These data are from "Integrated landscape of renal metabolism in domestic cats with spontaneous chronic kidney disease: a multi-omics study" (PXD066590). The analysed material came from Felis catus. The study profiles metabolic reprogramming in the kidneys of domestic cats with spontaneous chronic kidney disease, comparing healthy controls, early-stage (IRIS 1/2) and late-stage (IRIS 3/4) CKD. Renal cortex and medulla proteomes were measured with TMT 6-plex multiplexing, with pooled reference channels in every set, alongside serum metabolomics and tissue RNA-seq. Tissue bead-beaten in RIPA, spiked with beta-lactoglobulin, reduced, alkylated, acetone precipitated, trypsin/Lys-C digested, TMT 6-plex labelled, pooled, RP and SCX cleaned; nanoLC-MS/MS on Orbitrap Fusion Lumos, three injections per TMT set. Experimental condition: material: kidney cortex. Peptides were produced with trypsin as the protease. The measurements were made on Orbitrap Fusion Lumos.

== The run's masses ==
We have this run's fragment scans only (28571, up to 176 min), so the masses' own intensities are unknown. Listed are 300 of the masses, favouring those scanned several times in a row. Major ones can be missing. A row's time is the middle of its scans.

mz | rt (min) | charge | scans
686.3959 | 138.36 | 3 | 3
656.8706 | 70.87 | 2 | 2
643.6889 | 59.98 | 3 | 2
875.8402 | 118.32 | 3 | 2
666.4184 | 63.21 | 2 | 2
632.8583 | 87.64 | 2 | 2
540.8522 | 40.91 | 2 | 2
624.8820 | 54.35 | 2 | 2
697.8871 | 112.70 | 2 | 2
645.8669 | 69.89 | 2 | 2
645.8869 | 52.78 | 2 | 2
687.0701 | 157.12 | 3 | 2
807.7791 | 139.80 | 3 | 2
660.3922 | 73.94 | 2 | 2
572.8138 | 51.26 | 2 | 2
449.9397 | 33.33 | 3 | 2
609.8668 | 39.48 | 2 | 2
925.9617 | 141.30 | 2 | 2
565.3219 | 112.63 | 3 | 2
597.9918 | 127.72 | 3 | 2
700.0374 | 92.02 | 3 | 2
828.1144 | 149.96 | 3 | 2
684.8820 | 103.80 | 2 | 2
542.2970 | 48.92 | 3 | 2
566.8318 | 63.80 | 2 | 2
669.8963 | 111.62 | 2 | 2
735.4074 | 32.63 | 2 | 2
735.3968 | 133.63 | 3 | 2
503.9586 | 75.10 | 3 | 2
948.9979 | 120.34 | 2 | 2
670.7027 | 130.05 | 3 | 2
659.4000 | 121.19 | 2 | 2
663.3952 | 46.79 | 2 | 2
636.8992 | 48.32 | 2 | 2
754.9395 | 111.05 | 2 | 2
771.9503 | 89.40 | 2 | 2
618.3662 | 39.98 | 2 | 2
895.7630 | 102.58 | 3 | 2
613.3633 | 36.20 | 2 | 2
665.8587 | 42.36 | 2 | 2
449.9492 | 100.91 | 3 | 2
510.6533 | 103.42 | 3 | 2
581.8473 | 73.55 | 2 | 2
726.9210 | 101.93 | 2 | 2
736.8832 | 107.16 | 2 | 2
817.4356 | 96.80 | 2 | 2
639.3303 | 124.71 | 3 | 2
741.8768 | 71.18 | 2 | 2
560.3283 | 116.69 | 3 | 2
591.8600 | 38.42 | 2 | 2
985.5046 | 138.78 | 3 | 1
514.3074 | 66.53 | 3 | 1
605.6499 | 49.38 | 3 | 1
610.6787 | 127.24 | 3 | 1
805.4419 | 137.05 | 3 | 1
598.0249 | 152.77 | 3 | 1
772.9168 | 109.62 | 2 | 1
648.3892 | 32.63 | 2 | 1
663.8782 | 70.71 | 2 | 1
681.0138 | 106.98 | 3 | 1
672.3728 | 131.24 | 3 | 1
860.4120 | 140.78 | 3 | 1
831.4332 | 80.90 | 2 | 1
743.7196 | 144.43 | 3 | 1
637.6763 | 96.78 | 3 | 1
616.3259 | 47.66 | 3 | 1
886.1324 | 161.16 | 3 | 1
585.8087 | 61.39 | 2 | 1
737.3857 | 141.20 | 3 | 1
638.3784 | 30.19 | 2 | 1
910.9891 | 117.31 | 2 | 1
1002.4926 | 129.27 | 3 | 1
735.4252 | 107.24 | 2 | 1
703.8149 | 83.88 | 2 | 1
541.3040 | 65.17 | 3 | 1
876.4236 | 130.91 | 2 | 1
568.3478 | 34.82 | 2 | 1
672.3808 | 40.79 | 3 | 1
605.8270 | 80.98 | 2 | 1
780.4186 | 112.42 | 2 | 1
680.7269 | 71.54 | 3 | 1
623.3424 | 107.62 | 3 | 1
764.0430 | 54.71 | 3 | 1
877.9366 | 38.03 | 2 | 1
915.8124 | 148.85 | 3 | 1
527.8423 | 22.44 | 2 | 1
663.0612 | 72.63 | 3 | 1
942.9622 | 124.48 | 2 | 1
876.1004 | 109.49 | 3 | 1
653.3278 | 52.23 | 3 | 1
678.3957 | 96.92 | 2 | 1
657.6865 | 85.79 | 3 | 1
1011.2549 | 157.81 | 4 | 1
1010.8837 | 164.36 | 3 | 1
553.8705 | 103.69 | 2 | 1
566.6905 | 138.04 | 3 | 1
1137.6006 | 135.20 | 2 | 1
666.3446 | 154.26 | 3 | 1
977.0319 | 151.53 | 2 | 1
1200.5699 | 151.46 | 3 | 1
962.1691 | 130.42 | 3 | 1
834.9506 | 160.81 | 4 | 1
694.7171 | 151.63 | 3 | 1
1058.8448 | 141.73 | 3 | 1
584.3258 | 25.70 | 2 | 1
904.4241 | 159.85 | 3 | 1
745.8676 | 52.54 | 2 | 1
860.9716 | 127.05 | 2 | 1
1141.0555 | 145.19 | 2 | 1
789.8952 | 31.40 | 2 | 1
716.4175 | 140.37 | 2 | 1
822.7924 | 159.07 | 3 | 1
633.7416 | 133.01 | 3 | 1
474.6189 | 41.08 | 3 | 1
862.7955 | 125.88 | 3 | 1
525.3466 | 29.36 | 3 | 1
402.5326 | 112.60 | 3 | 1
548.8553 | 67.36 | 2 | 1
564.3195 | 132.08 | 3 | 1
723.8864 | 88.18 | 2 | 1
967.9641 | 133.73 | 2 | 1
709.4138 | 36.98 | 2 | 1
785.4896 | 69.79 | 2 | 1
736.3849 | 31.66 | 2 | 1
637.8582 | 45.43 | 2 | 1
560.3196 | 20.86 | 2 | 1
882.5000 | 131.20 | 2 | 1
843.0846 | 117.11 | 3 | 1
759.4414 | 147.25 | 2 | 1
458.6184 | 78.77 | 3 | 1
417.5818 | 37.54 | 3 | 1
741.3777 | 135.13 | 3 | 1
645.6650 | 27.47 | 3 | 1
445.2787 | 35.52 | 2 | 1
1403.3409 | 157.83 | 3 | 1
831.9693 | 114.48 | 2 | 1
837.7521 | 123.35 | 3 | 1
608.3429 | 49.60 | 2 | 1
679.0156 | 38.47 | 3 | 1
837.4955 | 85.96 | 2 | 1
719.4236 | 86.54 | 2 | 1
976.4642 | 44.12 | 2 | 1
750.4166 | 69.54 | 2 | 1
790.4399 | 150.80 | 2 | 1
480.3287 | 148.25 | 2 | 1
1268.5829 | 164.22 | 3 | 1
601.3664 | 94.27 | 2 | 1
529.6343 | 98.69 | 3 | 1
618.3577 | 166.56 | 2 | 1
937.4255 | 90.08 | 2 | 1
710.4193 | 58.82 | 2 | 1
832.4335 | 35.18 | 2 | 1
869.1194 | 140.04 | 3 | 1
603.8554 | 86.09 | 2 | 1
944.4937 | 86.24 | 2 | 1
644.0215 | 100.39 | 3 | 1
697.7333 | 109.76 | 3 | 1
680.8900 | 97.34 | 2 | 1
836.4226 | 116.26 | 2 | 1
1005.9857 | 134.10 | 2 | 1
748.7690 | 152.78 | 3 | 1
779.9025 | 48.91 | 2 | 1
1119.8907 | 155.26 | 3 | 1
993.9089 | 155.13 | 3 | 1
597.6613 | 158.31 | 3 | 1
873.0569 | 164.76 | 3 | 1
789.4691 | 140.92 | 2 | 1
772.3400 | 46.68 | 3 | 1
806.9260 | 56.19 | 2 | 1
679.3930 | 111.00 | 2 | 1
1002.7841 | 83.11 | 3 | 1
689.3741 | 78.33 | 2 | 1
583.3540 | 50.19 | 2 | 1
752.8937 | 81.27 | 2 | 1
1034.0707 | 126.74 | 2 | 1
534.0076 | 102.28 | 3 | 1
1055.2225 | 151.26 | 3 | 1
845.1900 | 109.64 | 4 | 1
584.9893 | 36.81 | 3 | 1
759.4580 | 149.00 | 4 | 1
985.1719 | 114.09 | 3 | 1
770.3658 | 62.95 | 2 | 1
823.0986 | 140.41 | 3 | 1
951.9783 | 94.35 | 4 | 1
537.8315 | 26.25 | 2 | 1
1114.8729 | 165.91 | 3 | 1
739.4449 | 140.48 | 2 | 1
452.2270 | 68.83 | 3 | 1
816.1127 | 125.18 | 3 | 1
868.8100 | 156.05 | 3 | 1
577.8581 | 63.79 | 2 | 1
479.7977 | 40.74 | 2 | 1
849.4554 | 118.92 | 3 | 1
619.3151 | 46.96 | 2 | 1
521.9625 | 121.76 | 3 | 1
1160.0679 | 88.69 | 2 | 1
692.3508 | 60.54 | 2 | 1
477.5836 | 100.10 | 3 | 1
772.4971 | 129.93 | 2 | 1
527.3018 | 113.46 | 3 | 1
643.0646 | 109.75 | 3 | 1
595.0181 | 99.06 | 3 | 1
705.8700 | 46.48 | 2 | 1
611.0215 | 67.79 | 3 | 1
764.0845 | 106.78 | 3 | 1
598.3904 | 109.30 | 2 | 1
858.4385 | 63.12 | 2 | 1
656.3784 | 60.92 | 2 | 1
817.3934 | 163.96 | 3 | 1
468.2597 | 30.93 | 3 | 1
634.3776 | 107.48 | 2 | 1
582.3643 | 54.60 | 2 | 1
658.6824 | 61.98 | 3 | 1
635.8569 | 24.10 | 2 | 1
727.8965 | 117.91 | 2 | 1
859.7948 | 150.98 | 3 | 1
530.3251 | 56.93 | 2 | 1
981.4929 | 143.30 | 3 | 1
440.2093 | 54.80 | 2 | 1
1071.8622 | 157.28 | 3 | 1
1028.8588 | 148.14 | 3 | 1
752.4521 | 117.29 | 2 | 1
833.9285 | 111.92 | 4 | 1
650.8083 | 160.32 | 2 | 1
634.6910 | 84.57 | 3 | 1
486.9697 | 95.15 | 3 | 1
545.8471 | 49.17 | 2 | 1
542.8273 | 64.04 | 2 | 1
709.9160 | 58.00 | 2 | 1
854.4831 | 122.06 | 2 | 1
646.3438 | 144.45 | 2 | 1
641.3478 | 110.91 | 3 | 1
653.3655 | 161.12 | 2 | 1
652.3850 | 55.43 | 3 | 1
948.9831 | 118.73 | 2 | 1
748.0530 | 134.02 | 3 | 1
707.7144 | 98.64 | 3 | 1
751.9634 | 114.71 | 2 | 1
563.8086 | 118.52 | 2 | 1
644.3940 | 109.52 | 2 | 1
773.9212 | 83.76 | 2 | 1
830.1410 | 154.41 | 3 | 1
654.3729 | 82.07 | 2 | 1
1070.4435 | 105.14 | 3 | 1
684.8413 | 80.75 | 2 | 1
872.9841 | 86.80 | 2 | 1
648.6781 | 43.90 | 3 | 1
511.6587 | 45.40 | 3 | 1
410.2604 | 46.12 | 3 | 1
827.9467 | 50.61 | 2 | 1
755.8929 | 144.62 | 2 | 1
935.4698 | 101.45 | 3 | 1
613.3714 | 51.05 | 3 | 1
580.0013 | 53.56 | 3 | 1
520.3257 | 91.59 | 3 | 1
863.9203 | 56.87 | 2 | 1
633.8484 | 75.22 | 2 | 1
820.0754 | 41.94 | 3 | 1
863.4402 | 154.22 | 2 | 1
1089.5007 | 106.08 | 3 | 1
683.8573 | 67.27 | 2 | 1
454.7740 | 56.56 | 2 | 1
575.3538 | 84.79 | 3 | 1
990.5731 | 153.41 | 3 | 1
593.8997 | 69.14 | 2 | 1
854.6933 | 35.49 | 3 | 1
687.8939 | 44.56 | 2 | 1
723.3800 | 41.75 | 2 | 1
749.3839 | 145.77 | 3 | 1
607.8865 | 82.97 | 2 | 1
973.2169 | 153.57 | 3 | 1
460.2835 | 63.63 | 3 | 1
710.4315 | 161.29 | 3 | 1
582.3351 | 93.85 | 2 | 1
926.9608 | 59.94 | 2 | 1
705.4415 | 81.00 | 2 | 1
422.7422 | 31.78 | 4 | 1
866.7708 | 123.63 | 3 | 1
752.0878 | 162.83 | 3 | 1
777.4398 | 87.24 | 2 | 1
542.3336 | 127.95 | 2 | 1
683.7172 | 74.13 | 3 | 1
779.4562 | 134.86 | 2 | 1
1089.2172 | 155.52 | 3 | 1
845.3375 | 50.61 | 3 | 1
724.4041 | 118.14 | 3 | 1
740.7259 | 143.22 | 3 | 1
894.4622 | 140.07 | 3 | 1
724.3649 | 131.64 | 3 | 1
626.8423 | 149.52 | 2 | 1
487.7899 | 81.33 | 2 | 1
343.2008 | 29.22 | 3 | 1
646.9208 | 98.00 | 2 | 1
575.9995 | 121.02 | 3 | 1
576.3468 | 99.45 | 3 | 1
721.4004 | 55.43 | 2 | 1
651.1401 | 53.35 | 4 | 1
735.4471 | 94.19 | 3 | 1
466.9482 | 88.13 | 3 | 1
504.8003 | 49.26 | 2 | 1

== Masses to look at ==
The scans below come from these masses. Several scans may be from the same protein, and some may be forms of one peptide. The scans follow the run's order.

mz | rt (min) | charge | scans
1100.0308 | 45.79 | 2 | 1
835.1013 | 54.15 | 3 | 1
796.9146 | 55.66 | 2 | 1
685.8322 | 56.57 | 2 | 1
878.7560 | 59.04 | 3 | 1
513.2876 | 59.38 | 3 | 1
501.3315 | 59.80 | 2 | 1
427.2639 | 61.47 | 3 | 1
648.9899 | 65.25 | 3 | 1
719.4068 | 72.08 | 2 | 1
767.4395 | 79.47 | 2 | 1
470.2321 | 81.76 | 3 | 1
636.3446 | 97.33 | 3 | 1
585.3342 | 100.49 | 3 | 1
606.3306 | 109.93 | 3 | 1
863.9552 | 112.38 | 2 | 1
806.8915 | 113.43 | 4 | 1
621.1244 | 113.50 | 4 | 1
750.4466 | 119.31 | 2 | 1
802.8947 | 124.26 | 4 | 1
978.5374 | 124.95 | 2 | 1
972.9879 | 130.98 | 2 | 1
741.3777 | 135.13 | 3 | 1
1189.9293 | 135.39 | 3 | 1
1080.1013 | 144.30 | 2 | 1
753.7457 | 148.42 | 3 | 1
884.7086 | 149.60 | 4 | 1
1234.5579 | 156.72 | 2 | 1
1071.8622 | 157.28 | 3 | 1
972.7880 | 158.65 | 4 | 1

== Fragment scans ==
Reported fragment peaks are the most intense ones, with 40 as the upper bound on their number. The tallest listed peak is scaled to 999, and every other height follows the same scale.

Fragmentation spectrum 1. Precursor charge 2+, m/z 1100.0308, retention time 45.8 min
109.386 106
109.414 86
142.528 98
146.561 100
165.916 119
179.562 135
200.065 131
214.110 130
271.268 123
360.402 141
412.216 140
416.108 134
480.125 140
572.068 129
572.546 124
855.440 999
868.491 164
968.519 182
What each peak is: y6 (968.52)
Leading candidate: [TMT6plex]-NGDQEVC[Carbamidomethyl]AQYWGEGK[TMT6plex] (confidence 60%)

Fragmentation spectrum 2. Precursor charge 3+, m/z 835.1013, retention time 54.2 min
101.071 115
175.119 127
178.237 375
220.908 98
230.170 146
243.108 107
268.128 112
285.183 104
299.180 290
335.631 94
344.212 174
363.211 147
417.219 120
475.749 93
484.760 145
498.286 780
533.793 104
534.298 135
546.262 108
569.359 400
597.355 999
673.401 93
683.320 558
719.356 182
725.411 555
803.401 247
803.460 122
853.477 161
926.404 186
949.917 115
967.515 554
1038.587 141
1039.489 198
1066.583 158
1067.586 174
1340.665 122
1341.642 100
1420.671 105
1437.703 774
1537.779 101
What each peak is: imm. Q (101.07); y1 (175.12); cleaved tag (230.17); QN internal (243.11); b2 (344.21); y3 (417.22); b4 (498.29); y4 (546.26); a5 (569.36); b5 (597.36); y5 (683.32); y12^2 (719.36); b6 (725.41); b7 (853.48); y7 (926.40); b8 (967.52); a9 (1038.59); y8 (1039.49); b9 (1066.58); b9 M+1 (1067.59); y12-17 (1420.67); y12 (1437.70)
Leading candidate: [TMT6plex]-GGPGVQQNVPSTLLQDHENQR (confidence 99%)

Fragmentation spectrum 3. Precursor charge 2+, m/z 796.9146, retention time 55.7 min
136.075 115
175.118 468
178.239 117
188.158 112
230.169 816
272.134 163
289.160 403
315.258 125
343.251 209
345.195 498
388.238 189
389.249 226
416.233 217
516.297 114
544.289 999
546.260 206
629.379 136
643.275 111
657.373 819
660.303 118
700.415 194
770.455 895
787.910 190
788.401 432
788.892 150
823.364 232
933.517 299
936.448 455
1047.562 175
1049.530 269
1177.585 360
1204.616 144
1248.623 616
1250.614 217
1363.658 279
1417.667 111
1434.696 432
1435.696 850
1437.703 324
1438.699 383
What each peak is: imm. Y (136.08); y1 (175.12); cleaved tag (230.17); y2-17 (272.13); y2 (289.16); b1 (345.20); a2 (388.24); b2 (416.23); a3 (516.30); b3 (544.29); y5 (546.26); a4 (629.38); y6-17 (643.28); b4 (657.37); y6 (660.30); b5 (770.46); p-18^2 (787.91); p-17^2 (788.40); y7 (823.36); b6 (933.52); y8 (936.45); b7 (1047.56); y9 (1049.53); y10 (1177.59); y11 (1248.62)
Leading candidate: [TMT6plex]-DAQILYNAGENR (confidence 99%)

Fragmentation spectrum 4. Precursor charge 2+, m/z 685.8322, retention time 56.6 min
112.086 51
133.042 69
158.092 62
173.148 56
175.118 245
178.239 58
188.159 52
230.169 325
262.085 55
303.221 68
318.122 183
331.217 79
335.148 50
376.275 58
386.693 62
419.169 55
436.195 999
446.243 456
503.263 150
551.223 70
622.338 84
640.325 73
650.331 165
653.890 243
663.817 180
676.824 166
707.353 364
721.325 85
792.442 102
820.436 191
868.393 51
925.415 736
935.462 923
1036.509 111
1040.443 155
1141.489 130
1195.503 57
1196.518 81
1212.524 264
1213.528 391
What each peak is: imm. R-17 (112.09); imm. C(cam) (133.04); y1-17 (158.09); y1 (175.12); cleaved tag (230.17); TC[Carbamidomethyl] internal (262.09); a1 (303.22); y2-17 (318.12); b1 (331.22); y2 (335.15); y3-17 (419.17); y3 (436.20); b2 (446.24); b3 (503.26); y4 (551.22); a4 (622.34); b4 (650.33); p-18^2 (676.82); b5 (707.35); y6 (721.33); a6 (792.44); b6 (820.44); y7 (868.39); y8 (925.42); b7 (935.46); b8 (1036.51); y9 (1040.44)
Leading candidate: [TMT6plex]-TDGFGIDTC[Carbamidomethyl]R (confidence 99%)

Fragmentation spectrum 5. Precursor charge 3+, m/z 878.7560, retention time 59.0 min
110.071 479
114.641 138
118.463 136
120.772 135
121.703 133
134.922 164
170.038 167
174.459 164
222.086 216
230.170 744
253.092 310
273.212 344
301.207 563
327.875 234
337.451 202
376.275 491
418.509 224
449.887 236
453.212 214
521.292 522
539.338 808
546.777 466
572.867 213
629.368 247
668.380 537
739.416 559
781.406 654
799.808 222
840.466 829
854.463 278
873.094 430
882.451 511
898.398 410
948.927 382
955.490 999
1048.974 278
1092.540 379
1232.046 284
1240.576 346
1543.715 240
What each peak is: imm. H (110.07); cleaved tag (230.17); HD internal (253.09); a1 (273.21); b1 (301.21); y1 (376.28); b3 (521.29); y2 (539.34); y7^2 (546.78); y3 (668.38); y4 (739.42); b5 (781.41); y5 (840.47); a6 (854.46); b6 (882.45); y6 (955.49); y16-17^2 (1048.97); y7 (1092.54)
Leading candidate: [TMT6plex]-AYGPYTVTNC[Carbamidomethyl]GEHDTAEYK[TMT6plex] (confidence 99%)

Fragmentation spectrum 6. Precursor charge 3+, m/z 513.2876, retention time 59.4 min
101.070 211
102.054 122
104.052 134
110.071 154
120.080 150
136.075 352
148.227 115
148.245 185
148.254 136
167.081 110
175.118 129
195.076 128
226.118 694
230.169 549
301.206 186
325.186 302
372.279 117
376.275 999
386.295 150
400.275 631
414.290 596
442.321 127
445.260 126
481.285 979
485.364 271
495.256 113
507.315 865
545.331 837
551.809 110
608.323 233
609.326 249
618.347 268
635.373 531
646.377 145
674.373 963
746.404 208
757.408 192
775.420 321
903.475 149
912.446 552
What each peak is: imm. Q (101.07); imm. E (102.05); imm. M (104.05); cleaved tag (230.17); b1 (301.21); y1 (376.28); a2 (386.30); b2 (414.29); y2 (507.32); b3 (545.33); y3-17 (618.35); y3 (635.37); a4 (646.38); b4 (674.37); y4-17 (746.40); b5-18 (757.41); b5 (775.42); b6 (903.48)
Leading candidate: [TMT6plex]-ALMETQQMK[TMT6plex] (confidence 99%)

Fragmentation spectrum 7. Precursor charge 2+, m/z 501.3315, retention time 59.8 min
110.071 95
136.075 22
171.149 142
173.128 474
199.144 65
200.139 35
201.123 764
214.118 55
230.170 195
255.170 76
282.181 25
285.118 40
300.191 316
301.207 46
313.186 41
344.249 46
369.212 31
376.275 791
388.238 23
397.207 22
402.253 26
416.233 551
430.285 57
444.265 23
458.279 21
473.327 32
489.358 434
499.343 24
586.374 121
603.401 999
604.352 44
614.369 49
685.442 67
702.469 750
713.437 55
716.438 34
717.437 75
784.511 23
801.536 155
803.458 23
What each peak is: VV-28 internal (171.15); a2 (173.13); VV internal (199.14); b2 (201.12); VN internal (214.12); cleaved tag (230.17); b3-18 (282.18); b3 (300.19); VVN internal (313.19); y1 (376.28); y2 (489.36); y3-17 (586.37); y3 (603.40); y4-17 (685.44); y4 (702.47); y5-17 (784.51); y5 (801.54)
Leading candidate: SLVVNLK[TMT6plex] (confidence 98%)

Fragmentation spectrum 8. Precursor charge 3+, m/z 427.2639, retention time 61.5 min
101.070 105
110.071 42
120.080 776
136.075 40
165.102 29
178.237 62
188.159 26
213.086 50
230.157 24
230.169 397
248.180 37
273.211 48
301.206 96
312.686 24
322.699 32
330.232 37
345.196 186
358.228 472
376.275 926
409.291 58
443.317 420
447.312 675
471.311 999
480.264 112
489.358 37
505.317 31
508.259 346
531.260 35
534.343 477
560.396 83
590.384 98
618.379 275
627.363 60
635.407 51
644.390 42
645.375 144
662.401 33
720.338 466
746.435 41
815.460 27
What each peak is: imm. Q (101.07); imm. F (120.08); cleaved tag (230.17); a1 (273.21); b1 (301.21); y4-18^2 (322.70); a2 (330.23); b2 (358.23); y1 (376.28); a3 (443.32); y2 (447.31); b3 (471.31); y3 (534.34); a4 (590.38); b4 (618.38); y4-18 (644.39); y4-17 (645.38); y4 (662.40); b5 (746.44); b6-18 (815.46)
Leading candidate: [TMT6plex]-AGIFQSAK[TMT6plex] (confidence 99%)

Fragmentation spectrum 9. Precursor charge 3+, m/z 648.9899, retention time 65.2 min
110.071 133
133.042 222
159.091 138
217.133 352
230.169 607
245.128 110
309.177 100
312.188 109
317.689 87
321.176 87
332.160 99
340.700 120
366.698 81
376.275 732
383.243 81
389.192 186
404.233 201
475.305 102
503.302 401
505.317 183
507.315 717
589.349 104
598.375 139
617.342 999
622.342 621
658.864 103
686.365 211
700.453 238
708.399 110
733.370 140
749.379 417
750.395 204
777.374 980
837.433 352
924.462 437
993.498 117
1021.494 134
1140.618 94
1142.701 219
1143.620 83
What each peak is: imm. C(cam) (133.04); PF-28 internal (217.13); cleaved tag (230.17); PF internal (245.13); PFS internal (332.16); y4-18^2 (366.70); y1 (376.28); b2 (404.23); a3 (475.31); b3 (503.30); y2 (507.32); a4 (589.35); b4 (617.34); y3 (622.34); y4-17 (733.37); a5 (749.38); y4 (750.40); b5 (777.37); y5 (837.43); y6 (924.46); a7 (993.50); b7 (1021.49)
Leading candidate: [TMT6plex]-SSVNC[Carbamidomethyl]PFSSQDMK[TMT6plex] (confidence 99%)

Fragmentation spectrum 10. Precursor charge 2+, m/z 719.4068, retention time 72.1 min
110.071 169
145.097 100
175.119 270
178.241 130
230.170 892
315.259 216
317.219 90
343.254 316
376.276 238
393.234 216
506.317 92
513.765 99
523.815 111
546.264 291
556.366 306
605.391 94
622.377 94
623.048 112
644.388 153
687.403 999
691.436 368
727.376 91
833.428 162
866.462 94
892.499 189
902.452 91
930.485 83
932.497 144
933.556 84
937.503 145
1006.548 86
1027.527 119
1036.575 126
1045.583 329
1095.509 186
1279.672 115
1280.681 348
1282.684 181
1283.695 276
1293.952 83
What each peak is: y1 (175.12); cleaved tag (230.17); b1 (393.23); b2 (506.32); b3 (605.39); y7 (833.43); b5 (866.46); y8 (932.50); b6 (937.50); b7 (1036.58); y9 (1045.58)
Leading candidate: [TMT6plex]-YIVTC[Carbamidomethyl]AVVQR (confidence 99%)

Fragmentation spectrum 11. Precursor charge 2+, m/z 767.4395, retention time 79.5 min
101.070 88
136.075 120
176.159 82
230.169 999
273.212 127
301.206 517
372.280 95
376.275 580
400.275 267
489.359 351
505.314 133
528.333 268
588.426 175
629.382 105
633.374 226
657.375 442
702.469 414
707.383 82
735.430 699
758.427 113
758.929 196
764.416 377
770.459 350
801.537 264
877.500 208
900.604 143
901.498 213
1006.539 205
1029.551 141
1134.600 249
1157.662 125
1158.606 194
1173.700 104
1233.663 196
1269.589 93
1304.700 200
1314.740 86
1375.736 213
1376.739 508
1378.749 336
What each peak is: imm. Q (101.07); cleaved tag (230.17); a1 (273.21); b1 (301.21); a2 (372.28); y1 (376.28); b2 (400.28); y2 (505.31); b3 (528.33); a4 (629.38); y3 (633.37); b4 (657.38); p-18^2 (758.43); p-17^2 (758.93); y4 (764.42); b5 (770.46); y5 (877.50); b6 (901.50); y6 (1006.54); b7 (1029.55); y7 (1134.60); b8 (1158.61); y8 (1233.66)
Leading candidate: [TMT6plex]-AVQEIMQEK[TMT6plex] (confidence 99%)

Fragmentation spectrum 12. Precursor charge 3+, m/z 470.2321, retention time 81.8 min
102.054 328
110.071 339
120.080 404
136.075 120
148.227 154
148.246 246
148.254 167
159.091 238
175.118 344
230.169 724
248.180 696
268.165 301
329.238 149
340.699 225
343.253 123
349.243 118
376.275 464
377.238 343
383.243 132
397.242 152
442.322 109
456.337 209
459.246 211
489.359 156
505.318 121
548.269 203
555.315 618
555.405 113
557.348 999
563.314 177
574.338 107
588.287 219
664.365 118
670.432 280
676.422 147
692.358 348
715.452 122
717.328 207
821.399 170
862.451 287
What each peak is: imm. E (102.05); imm. H (110.07); imm. F (120.08); imm. W (159.09); y1 (175.12); cleaved tag (230.17); a1 (349.24); b1 (377.24); y3 (459.25); b2 (563.31); y4 (588.29); a3 (664.37); b3 (692.36); y5 (717.33); b4 (821.40)
Leading candidate: [TMT6plex]-FWEEEFHR (confidence 99%)

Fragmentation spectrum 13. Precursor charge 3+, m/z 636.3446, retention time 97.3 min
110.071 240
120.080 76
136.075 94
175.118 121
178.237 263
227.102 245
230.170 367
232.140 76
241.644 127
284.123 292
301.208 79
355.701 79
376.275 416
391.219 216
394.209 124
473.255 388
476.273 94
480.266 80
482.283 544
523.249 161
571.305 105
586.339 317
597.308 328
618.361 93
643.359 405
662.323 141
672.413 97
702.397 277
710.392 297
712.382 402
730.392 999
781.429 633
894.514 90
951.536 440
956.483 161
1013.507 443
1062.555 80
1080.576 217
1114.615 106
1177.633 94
What each peak is: imm. H (110.07); y1 (175.12); PE internal (227.10); cleaved tag (230.17); y2 (232.14); y4^2 (241.64); PEG internal (284.12); y6^2 (355.70); y7^2 (391.22); b2 (473.26); y9^2 (476.27); y4 (482.28); b3 (586.34); y5 (597.31); b4 (643.36); a5 (702.40); y6 (710.39); b5-18 (712.38); b5 (730.39); y7 (781.43); y8 (894.51); y9 (951.54); b7 (956.48); b8 (1013.51); y10 (1080.58); y11 (1177.63)
Leading candidate: [TMT6plex]-QDLGSPEGIALDHLGR (confidence 99%)

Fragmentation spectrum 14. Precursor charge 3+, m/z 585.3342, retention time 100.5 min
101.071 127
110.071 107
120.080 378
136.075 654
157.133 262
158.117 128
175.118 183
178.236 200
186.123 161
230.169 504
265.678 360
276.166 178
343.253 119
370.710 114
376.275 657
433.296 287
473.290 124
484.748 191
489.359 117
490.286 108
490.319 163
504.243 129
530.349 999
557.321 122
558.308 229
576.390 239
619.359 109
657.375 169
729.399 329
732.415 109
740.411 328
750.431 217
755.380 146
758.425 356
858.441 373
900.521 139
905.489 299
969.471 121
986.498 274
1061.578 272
What each peak is: imm. Q (101.07); imm. F (120.08); imm. Y (136.08); cleaved tag (230.17); y3^2 (265.68); y1 (376.28); y2 (433.30); y3 (530.35); b3 (558.31); b4 (657.38); b5-18 (740.41); y5 (750.43); b5 (758.43); b6 (905.49); b8 (1061.58)
Leading candidate: [TMT6plex]-QAEVTFVGYPGK[TMT6plex] (confidence 99%)

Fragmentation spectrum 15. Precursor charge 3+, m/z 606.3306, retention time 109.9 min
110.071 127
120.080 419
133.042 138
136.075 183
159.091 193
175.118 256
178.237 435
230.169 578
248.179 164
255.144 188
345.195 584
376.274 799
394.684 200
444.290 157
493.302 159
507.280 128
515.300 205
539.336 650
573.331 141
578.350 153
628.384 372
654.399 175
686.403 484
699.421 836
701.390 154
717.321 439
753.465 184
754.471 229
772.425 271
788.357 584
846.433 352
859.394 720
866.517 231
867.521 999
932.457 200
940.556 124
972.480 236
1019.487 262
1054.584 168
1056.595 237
What each peak is: imm. C(cam) (133.04); y1 (175.12); cleaved tag (230.17); b1 (345.20); y4 (444.29); b3 (515.30); y5 (573.33); b4 (628.38); b5 (699.42); y6 (701.39); y7 (772.43); y8 (932.46); y9 (1019.49)
Leading candidate: [TMT6plex]-DGILAVSC[Carbamidomethyl]AQEGVIR (confidence 99%)

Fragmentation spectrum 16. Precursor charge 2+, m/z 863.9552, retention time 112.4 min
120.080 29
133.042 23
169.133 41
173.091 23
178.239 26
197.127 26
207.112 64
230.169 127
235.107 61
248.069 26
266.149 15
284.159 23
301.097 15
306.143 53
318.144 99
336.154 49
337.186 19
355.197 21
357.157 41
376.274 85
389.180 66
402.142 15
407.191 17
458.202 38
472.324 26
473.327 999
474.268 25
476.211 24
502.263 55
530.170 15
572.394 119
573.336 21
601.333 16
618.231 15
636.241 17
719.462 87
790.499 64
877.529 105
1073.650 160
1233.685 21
What each peak is: imm. F (120.08); imm. C(cam) (133.04); PV-28 internal (169.13); TA internal (173.09); PV internal (197.13); a2 (207.11); cleaved tag (230.17); b2 (235.11); SC[Carbamidomethyl] internal (248.07); PVS-18 internal (266.15); PVS internal (284.16); SAF internal (306.14); b3-18 (318.14); b3 (336.15); PVSA internal (355.20); C[Carbamidomethyl]PV internal (357.16); y1 (376.27); b4-18 (389.18); b4 (407.19); y2 (473.33); b5-18 (476.21); PVSAF internal (502.26); y3 (572.39); PVSAFV internal (601.33); b6-18 (636.24); y4 (719.46); y5 (790.50); y6 (877.53); y8 (1073.65); y9 (1233.69)
Leading candidate: SFTASC[Carbamidomethyl]PVSAFVPK[TMT6plex] (confidence 99%)

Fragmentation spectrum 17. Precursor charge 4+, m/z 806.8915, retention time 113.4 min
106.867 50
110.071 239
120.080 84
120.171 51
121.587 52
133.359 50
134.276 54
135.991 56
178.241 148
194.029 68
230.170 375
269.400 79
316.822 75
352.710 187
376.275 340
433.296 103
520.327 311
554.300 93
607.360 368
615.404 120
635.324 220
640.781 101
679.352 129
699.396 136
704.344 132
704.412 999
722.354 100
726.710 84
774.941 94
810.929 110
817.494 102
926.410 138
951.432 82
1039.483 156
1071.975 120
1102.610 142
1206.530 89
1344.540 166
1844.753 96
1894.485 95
What each peak is: imm. H (110.07); imm. F (120.08); cleaved tag (230.17); y5^2 (352.71); y1 (376.28); y2 (433.30); y3 (520.33); y4 (607.36); b3 (635.32); b4-18 (704.34); y5 (704.41); b4 (722.35); y13^2 (810.93); y6 (817.49); b6 (926.41); b10 (1344.54)
Leading candidate: [TMT6plex]-EFESM[Oxidation]GSESDIFTHLGEHELPSSGK[TMT6plex] (confidence 90%)

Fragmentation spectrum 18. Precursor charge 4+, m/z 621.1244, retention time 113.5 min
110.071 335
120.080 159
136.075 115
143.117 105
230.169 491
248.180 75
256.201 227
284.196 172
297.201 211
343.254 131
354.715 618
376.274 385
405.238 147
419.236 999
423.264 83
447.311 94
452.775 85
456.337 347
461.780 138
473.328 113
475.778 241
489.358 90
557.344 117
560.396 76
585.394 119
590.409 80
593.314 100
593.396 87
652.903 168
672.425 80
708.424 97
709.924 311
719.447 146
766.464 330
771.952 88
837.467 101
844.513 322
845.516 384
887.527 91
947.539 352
What each peak is: imm. H (110.07); cleaved tag (230.17); b3^2 (297.20); b1 (343.25); b4^2 (354.72); y1 (376.27); b5^2 (419.24); b2 (456.34); b6^2 (475.78); y2 (489.36); LNK[TMT6plex] internal (585.39); y3 (590.41); b3 (593.40); y7^2 (652.90); b4 (708.42); y8^2 (709.92); y4 (719.45); y9^2 (766.46); b5 (837.47); y11^2 (887.53); y6 (947.54)
Leading candidate: [TMT6plex]-ILHDEILNK[TMT6plex]PMETLK[TMT6plex] (confidence 99%)

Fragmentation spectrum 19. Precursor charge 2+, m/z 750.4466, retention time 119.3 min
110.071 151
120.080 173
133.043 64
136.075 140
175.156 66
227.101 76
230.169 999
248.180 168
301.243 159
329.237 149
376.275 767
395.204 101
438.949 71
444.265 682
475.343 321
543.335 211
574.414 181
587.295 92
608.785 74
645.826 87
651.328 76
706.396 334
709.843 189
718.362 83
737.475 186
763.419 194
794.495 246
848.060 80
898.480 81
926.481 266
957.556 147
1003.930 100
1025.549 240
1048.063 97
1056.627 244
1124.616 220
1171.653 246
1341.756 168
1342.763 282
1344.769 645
What each peak is: imm. Y (136.08); cleaved tag (230.17); a1 (301.24); b1 (329.24); y1 (376.28); b2 (444.27); y2 (475.34); b3 (543.34); y3 (574.41); b4 (706.40); y4 (737.48); b5 (763.42); y5 (794.50); a6 (898.48); b6 (926.48); y6 (957.56); b7 (1025.55); y7 (1056.63); b8 (1124.62); y8 (1171.65)
Leading candidate: [TMT6plex]-VDVYGYVVK[TMT6plex] (confidence 99%)

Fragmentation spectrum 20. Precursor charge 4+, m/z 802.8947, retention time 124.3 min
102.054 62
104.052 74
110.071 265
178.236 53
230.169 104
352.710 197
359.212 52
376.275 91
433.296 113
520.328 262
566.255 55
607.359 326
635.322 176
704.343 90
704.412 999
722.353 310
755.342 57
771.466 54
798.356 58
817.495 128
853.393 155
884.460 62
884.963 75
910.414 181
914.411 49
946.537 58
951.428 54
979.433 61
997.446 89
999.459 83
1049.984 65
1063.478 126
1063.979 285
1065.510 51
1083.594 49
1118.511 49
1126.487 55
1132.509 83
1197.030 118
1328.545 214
Relative to scan 17, this peptide measures about 15.99 Da lighter. Recurring here: scan 17's b4, y1, y2, y3, y4, y5, y5^2 and y6. Moved by the same mass: scan 17's b6 to 910.41, b10 to 1328.55.
What each peak is: imm. E (102.05); imm. M (104.05); imm. H (110.07); cleaved tag (230.17); y5^2 (352.71); b1 (359.21); y1 (376.28); y2 (433.30); y3 (520.33); y4 (607.36); b3 (635.32); b4-18 (704.34); y5 (704.41); b4 (722.35); y6 (817.50); b5 (853.39); y14^2 (884.46); y14^2 M+1 (884.96); b6 (910.41); y7 (946.54); b7-18 (979.43); b7 (997.45); b17^2 (1063.48); b17^2 M+1 (1063.98); y8 (1083.59); b8 (1126.49); b10 (1328.55)
Leading candidate: [TMT6plex]-EFESMGSESDIFTHLGEHELPSSGK[TMT6plex] (confidence 99%)

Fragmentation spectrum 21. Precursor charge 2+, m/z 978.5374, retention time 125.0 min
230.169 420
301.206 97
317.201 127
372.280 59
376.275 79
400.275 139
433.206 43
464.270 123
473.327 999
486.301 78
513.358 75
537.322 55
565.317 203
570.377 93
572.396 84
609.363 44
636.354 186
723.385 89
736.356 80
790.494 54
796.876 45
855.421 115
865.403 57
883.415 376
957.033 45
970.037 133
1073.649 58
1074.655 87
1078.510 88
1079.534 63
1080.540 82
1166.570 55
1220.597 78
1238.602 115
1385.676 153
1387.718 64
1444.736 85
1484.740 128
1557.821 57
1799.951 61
Compared with scan 16, this peptide measures about 229.16 Da heavier. The peaks in common include scan 16's y1, y2, y3, y5 and y8. Shifted by that mass: scan 16's b2 to 464.27, b3 to 565.32, b4 to 636.35.
What each peak is: cleaved tag (230.17); b1 (317.20); y1 (376.28); b2 (464.27); y2 (473.33); b3 (565.32); y3 (572.40); b4 (636.35); b5 (723.39); y5 (790.49); a6 (855.42); b6-18 (865.40); b6 (883.42); y8 (1073.65); b8 (1079.53); b8 M+1 (1080.54); b9 (1166.57)
Leading candidate: [TMT6plex]-SFTASC[Carbamidomethyl]PVSAFVPK[TMT6plex] (confidence 99%)
Probable second peptide in the scan: [TMT6plex]-AVLGPLVGAVDQGTSSTR (2+), giving b2 (400.28); b3 (513.36); b4 (570.38); y7 (736.36); y11 (1078.51); y14 (1387.72); y15 (1444.74); y16 (1557.82)

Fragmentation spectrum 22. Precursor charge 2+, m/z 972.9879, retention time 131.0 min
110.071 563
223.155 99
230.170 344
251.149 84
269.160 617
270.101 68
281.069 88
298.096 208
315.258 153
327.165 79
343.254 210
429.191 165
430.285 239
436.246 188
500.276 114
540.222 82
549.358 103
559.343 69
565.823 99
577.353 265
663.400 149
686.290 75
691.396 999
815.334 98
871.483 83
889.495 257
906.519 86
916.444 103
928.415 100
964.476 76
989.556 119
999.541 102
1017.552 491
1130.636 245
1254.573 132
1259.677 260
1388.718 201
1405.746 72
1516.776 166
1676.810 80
What each peak is: imm. H (110.07); cleaved tag (230.17); y2-18 (251.15); y2 (269.16); C[Carbamidomethyl]H-28 internal (270.10); C[Carbamidomethyl]H internal (298.10); a1 (315.26); PTQ internal (327.17); b1 (343.25); y3 (429.19); b2 (430.29); y4-17 (540.22); a3 (549.36); b3-18 (559.34); b3 (577.35); a4 (663.40); y5 (686.29); b4 (691.40); y6 (815.33); b6-18 (871.48); b6 (889.50); y7 (928.42); p-17^2 (964.48); a7 (989.56); b7-18 (999.54); b7 (1017.55); b8 (1130.64); y10 (1254.57); b9 (1259.68); b10 (1388.72); b11 (1516.78); b12 (1676.81)
Leading candidate: [TMT6plex]-LSFNPTQLEEQC[Carbamidomethyl]HI (confidence 99%)

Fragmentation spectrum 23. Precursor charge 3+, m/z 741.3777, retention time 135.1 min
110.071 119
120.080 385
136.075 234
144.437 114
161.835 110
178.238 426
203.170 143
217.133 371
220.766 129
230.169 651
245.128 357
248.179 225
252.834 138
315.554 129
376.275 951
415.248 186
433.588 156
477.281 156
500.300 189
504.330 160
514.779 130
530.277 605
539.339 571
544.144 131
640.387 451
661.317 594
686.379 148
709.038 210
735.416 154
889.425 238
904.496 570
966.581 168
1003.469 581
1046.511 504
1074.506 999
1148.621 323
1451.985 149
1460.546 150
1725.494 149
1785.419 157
What each peak is: imm. F (120.08); imm. Y (136.08); PF-28 internal (217.13); cleaved tag (230.17); PF internal (245.13); y1 (376.28); b2 (415.25); b3 (530.28); y2 (539.34); y3 (640.39); b4 (661.32); b6 (889.43); y5 (904.50); b8 (1003.47); a9 (1046.51); b9 (1074.51); y7 (1148.62)
Leading candidate: [TMT6plex]-GQN[Deamidated]MLDGGAPFYTTYK[TMT6plex] (confidence 98%)

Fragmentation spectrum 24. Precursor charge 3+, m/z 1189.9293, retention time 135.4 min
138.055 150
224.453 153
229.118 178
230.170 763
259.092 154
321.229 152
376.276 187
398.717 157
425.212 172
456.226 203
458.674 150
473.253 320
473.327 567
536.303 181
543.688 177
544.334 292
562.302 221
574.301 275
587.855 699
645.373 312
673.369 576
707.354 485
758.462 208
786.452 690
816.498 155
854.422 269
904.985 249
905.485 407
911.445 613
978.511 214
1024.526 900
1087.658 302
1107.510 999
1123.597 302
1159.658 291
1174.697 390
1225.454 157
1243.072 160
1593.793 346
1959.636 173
What each peak is: VE internal (229.12); cleaved tag (230.17); EE internal (259.09); y1 (376.28); y2 (473.33); y5^2 (544.33); y6^2 (587.86); y7^2 (645.37); b4 (707.35); b5 (854.42); y12^2 (904.99); y12^2 M+1 (905.49); b6 (911.45); y13^2 (978.51); b7 (1024.53); y5 (1087.66); b8 (1123.60); y6 (1174.70)
Leading candidate: [TMT6plex]-YAQDFGLVEEAC[Carbamidomethyl]FPYTGTDSPC[Carbamidomethyl]K[TMT6plex]PK[TMT6plex] (confidence 99%)

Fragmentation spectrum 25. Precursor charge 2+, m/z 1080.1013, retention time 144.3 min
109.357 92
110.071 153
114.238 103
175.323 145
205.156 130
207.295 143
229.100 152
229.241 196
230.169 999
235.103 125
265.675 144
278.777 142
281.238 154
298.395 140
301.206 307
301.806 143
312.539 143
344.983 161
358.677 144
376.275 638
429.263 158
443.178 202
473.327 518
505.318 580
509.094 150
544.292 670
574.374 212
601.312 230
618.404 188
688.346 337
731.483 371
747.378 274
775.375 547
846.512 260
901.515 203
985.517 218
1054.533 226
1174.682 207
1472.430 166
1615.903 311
What each peak is: cleaved tag (230.17); b1 (301.21); y1 (376.28); b2 (429.26); y2 (505.32); b3 (544.29); b4 (601.31); y3 (618.40); b5 (688.35); y4 (731.48); a6 (747.38); b6 (775.38); y5 (846.51); b8 (985.52); b9-18 (1054.53); y8 (1174.68); y13 (1615.90)
Leading candidate: [TMT6plex]-AQDGSSPLSLQDLIEK[TMT6plex] (confidence 99%)

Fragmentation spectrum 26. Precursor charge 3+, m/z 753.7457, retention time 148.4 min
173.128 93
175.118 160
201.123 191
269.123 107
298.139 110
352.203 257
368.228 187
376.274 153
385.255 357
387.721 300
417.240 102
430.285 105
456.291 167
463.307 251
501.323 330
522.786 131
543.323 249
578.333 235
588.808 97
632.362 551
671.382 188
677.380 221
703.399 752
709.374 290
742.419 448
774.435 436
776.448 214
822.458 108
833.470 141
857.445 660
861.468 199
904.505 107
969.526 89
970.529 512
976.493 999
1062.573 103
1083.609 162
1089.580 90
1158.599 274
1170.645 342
What each peak is: IS-28 internal (173.13); y1 (175.12); IS internal (201.12); y3-17 (368.23); y3 (385.26); b2 (430.29); y4 (456.29); b3 (501.32); y5 (543.32); b4 (632.36); y6 (671.38); b5 (703.40); y7 (742.42); b6 (774.44); a7 (833.47); y8 (857.45); b7 (861.47); y9 (970.53); b8 (976.49); y10 (1083.61); b9 (1089.58); b10-18 (1158.60); y11 (1170.65)
Leading candidate: [TMT6plex]-SLAMAASDISLLDAQSAPLR (confidence 99%)

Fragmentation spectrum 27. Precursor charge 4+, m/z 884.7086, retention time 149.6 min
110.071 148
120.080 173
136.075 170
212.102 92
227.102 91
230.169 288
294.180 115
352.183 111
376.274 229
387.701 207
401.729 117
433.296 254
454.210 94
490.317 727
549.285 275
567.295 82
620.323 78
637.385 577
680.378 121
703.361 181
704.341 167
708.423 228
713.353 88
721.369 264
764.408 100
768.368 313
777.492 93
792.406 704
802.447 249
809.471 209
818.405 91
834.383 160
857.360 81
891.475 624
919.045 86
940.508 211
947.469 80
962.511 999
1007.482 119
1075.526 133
What each peak is: imm. H (110.07); imm. F (120.08); imm. Y (136.08); PN internal (212.10); cleaved tag (230.17); PPV internal (294.18); y1 (376.27); y2 (433.30); PPVC[Carbamidomethyl] internal (454.21); y3 (490.32); b3 (549.29); PPVC[Carbamidomethyl]L internal (567.30); b4 (620.32); y4 (637.39); PPVC[Carbamidomethyl]LL internal (680.38); b5-18 (703.36); y5 (708.42); b5 (721.37); a6 (764.41); b6 (792.41); y6 (809.47); b7 (891.48); y7 (940.51); b8 (962.51)
Leading candidate: [TMT6plex]-FGDATAVAPPVC[Carbamidomethyl]LLPNSHYEQVMTAFGGK[TMT6plex] (confidence 90%)

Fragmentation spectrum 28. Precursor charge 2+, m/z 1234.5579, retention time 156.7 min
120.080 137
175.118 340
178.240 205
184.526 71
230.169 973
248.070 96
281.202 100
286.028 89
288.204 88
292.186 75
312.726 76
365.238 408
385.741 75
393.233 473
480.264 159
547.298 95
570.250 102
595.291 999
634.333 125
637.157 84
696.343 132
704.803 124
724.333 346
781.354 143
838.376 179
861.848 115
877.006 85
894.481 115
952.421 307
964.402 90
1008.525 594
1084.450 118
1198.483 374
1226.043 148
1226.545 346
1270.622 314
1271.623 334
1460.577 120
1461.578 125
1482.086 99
What each peak is: imm. F (120.08); y1 (175.12); cleaved tag (230.17); SC[Carbamidomethyl] internal (248.07); a1 (365.24); b1 (393.23); b2 (480.26); y4 (547.30); b3 (595.29); y5 (634.33); a4 (696.34); b4 (724.33); b5 (781.35); b6 (838.38); y7 (894.48); b7 (952.42); y8 (1008.53); b9 (1198.48); p-17^2 (1226.04); p-17^2 M+1 (1226.55); y10 (1270.62); y10 M+1 (1271.62); b11 (1460.58); b11 M+1 (1461.58)
Leading candidate: [TMT6plex]-YSDEGGNMDFDNFISC[Carbamidomethyl]LVR (confidence 99%)

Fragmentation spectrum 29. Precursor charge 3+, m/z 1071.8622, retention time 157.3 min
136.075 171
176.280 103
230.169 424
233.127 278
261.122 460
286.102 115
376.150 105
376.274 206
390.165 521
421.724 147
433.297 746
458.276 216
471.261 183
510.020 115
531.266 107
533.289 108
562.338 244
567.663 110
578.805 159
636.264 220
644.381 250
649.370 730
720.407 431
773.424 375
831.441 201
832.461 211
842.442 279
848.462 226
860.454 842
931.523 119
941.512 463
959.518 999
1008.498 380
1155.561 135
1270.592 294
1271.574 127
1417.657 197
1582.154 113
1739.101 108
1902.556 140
What each peak is: imm. Y (136.08); cleaved tag (230.17); PY-28 internal (233.13); PY internal (261.12); y1 (376.27); PYE internal (390.17); y2 (433.30); b2 (458.28); y3 (562.34); b4 (644.38); y4 (649.37); y5 (720.41); b5 (773.42); y6-17 (831.44); a6 (832.46); b6-18 (842.44); y6 (848.46); b6 (860.45); a7 (931.52); b7-18 (941.51); b7 (959.52); y7 (1008.50); y8 (1155.56); y9 (1270.59); y10 (1417.66)
Leading candidate: [TMT6plex]-LDSVESVLPYEYTAFDFC[Carbamidomethyl]QASEGK[TMT6plex] (confidence 99%)

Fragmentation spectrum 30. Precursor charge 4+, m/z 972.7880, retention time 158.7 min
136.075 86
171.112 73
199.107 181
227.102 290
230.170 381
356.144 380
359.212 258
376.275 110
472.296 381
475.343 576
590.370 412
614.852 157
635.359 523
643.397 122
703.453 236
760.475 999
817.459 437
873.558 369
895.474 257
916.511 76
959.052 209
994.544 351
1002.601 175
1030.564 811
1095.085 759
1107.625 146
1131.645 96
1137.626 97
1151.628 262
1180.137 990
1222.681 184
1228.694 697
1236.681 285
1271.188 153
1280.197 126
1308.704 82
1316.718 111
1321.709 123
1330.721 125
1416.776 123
What each peak is: imm. Y (136.08); LG internal (171.11); PT internal (199.11); PE internal (227.10); cleaved tag (230.17); PEE internal (356.14); b1 (359.21); b2 (472.30); y2 (475.34); y3 (590.37); y9^2 (614.85); b3 (635.36); GLDK[TMT6plex] internal (643.40); y4 (703.45); y5 (760.48); b11^2 (817.46); y6 (873.56); b5 (895.47); b13^2 (916.51); b6 (994.54); y7 (1002.60); b15^2 (1030.56); b16^2 (1095.09); b7 (1107.63); y8 (1131.65); b17^2 (1151.63); b18^2 (1180.14); y9 (1228.69); b19^2 (1236.68); b20-18^2 (1271.19); b20^2 (1280.20); b21-18^2 (1321.71); b21^2 (1330.72); y11 (1416.78)
Leading candidate: [TMT6plex]-EIYPYVIQELRPTLN[Deamidated]ELGISTPEELGLDK[TMT6plex]V (confidence 95%)

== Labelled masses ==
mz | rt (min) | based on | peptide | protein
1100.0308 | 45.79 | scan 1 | [TMT6plex]-NGDQEVC[Carbamidomethyl]AQYWGEGK[TMT6plex] (uncertain) | PTPRC, if the peptide is right
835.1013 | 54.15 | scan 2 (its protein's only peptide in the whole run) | [TMT6plex]-GGPGVQQNVPSTLLQDHENQR | WAS (rests on one peptide)
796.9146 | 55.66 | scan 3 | [TMT6plex]-DAQILYNAGENR | ANXA3
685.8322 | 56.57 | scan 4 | [TMT6plex]-TDGFGIDTC[Carbamidomethyl]R | PCYOX1
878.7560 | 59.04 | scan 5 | [TMT6plex]-AYGPYTVTNC[Carbamidomethyl]GEHDTAEYK[TMT6plex] | PTPN6
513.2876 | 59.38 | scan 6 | [TMT6plex]-ALMETQQMK[TMT6plex] | FGA
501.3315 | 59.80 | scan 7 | SLVVNLK[TMT6plex] | SLC45A2
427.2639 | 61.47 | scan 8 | [TMT6plex]-AGIFQSAK[TMT6plex] | Cytochrome c oxidase subunit 6C (A0ABI7Y279)
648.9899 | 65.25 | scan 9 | [TMT6plex]-SSVNC[Carbamidomethyl]PFSSQDMK[TMT6plex] | DHX9
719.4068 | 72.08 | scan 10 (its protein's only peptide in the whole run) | [TMT6plex]-YIVTC[Carbamidomethyl]AVVQR | DYNLT3 (rests on one peptide)
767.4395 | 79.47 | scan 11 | [TMT6plex]-AVQEIMQEK[TMT6plex] | GART
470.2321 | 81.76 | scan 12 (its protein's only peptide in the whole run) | [TMT6plex]-FWEEEFHR | CARS1 (rests on one peptide)
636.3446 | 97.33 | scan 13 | [TMT6plex]-QDLGSPEGIALDHLGR | NID1
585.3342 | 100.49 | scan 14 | [TMT6plex]-QAEVTFVGYPGK[TMT6plex] | NID1
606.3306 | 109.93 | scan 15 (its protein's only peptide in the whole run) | [TMT6plex]-DGILAVSC[Carbamidomethyl]AQEGVIR | ACOT8 (rests on one peptide)
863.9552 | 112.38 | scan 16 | SFTASC[Carbamidomethyl]PVSAFVPK[TMT6plex] | FAHD1
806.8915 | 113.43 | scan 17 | [TMT6plex]-EFESM[Oxidation]GSESDIFTHLGEHELPSSGK[TMT6plex] | FGA
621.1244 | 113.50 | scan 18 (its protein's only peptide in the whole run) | [TMT6plex]-ILHDEILNK[TMT6plex]PMETLK[TMT6plex] | SLC35A3 (rests on one peptide)
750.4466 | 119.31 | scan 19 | [TMT6plex]-VDVYGYVVK[TMT6plex] | PTPRC
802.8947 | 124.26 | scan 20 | [TMT6plex]-EFESMGSESDIFTHLGEHELPSSGK[TMT6plex] | FGA
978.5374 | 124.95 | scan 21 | [TMT6plex]-SFTASC[Carbamidomethyl]PVSAFVPK[TMT6plex] | FAHD1
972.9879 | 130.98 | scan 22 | [TMT6plex]-LSFNPTQLEEQC[Carbamidomethyl]HI | LGB of Bos taurus, a contaminant
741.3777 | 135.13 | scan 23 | [TMT6plex]-GQN[Deamidated]MLDGGAPFYTTYK[TMT6plex] | SLC45A2
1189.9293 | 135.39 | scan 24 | [TMT6plex]-YAQDFGLVEEAC[Carbamidomethyl]FPYTGTDSPC[Carbamidomethyl]K[TMT6plex]PK[TMT6plex] | CTSC
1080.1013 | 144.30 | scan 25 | [TMT6plex]-AQDGSSPLSLQDLIEK[TMT6plex] | SEC31A
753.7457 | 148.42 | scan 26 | [TMT6plex]-SLAMAASDISLLDAQSAPLR | LGB of Bos taurus, a contaminant
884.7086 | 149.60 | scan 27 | [TMT6plex]-FGDATAVAPPVC[Carbamidomethyl]LLPNSHYEQVMTAFGGK[TMT6plex] | HACL1
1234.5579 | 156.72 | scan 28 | [TMT6plex]-YSDEGGNMDFDNFISC[Carbamidomethyl]LVR | PCYOX1
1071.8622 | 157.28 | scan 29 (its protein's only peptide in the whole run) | [TMT6plex]-LDSVESVLPYEYTAFDFC[Carbamidomethyl]QASEGK[TMT6plex] | TM9SF2 (rests on one peptide)
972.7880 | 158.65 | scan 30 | [TMT6plex]-EIYPYVIQELRPTLN[Deamidated]ELGISTPEELGLDK[TMT6plex]V | COX5A

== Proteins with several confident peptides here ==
- Scans 4 and 28: 2 peptides of EF-hand domain-containing protein (PCYOX1, A0ABI7ZTT2). These scans cover residues 162-171 and 243-261 of its 294 residues.
- Scans 6, 17 and 20: 2 peptides of Fibrinogen alpha chain (FGA, A0ABI7Z0H7). These scans cover residues 250-258 and 578-602 of its 901 residues.
- Scans 7 and 23: 2 peptides of Alpha-methylacyl-CoA racemase (SLC45A2, A0ABI7Y157). These scans cover residues 52-58 and 209-224 of its 362 residues.
- Scans 13 and 14: 2 peptides of Nidogen 1 (NID1, A0ABI7YTU5). These scans cover residues 519-530 and 1015-1030 of its 1267 residues.
- Scans 22 and 26: 2 peptides of Beta-lactoglobulin (LGB, P02754, Bos taurus), a common contaminant. These scans cover residues 37-56 and 165-178 of its 178 residues.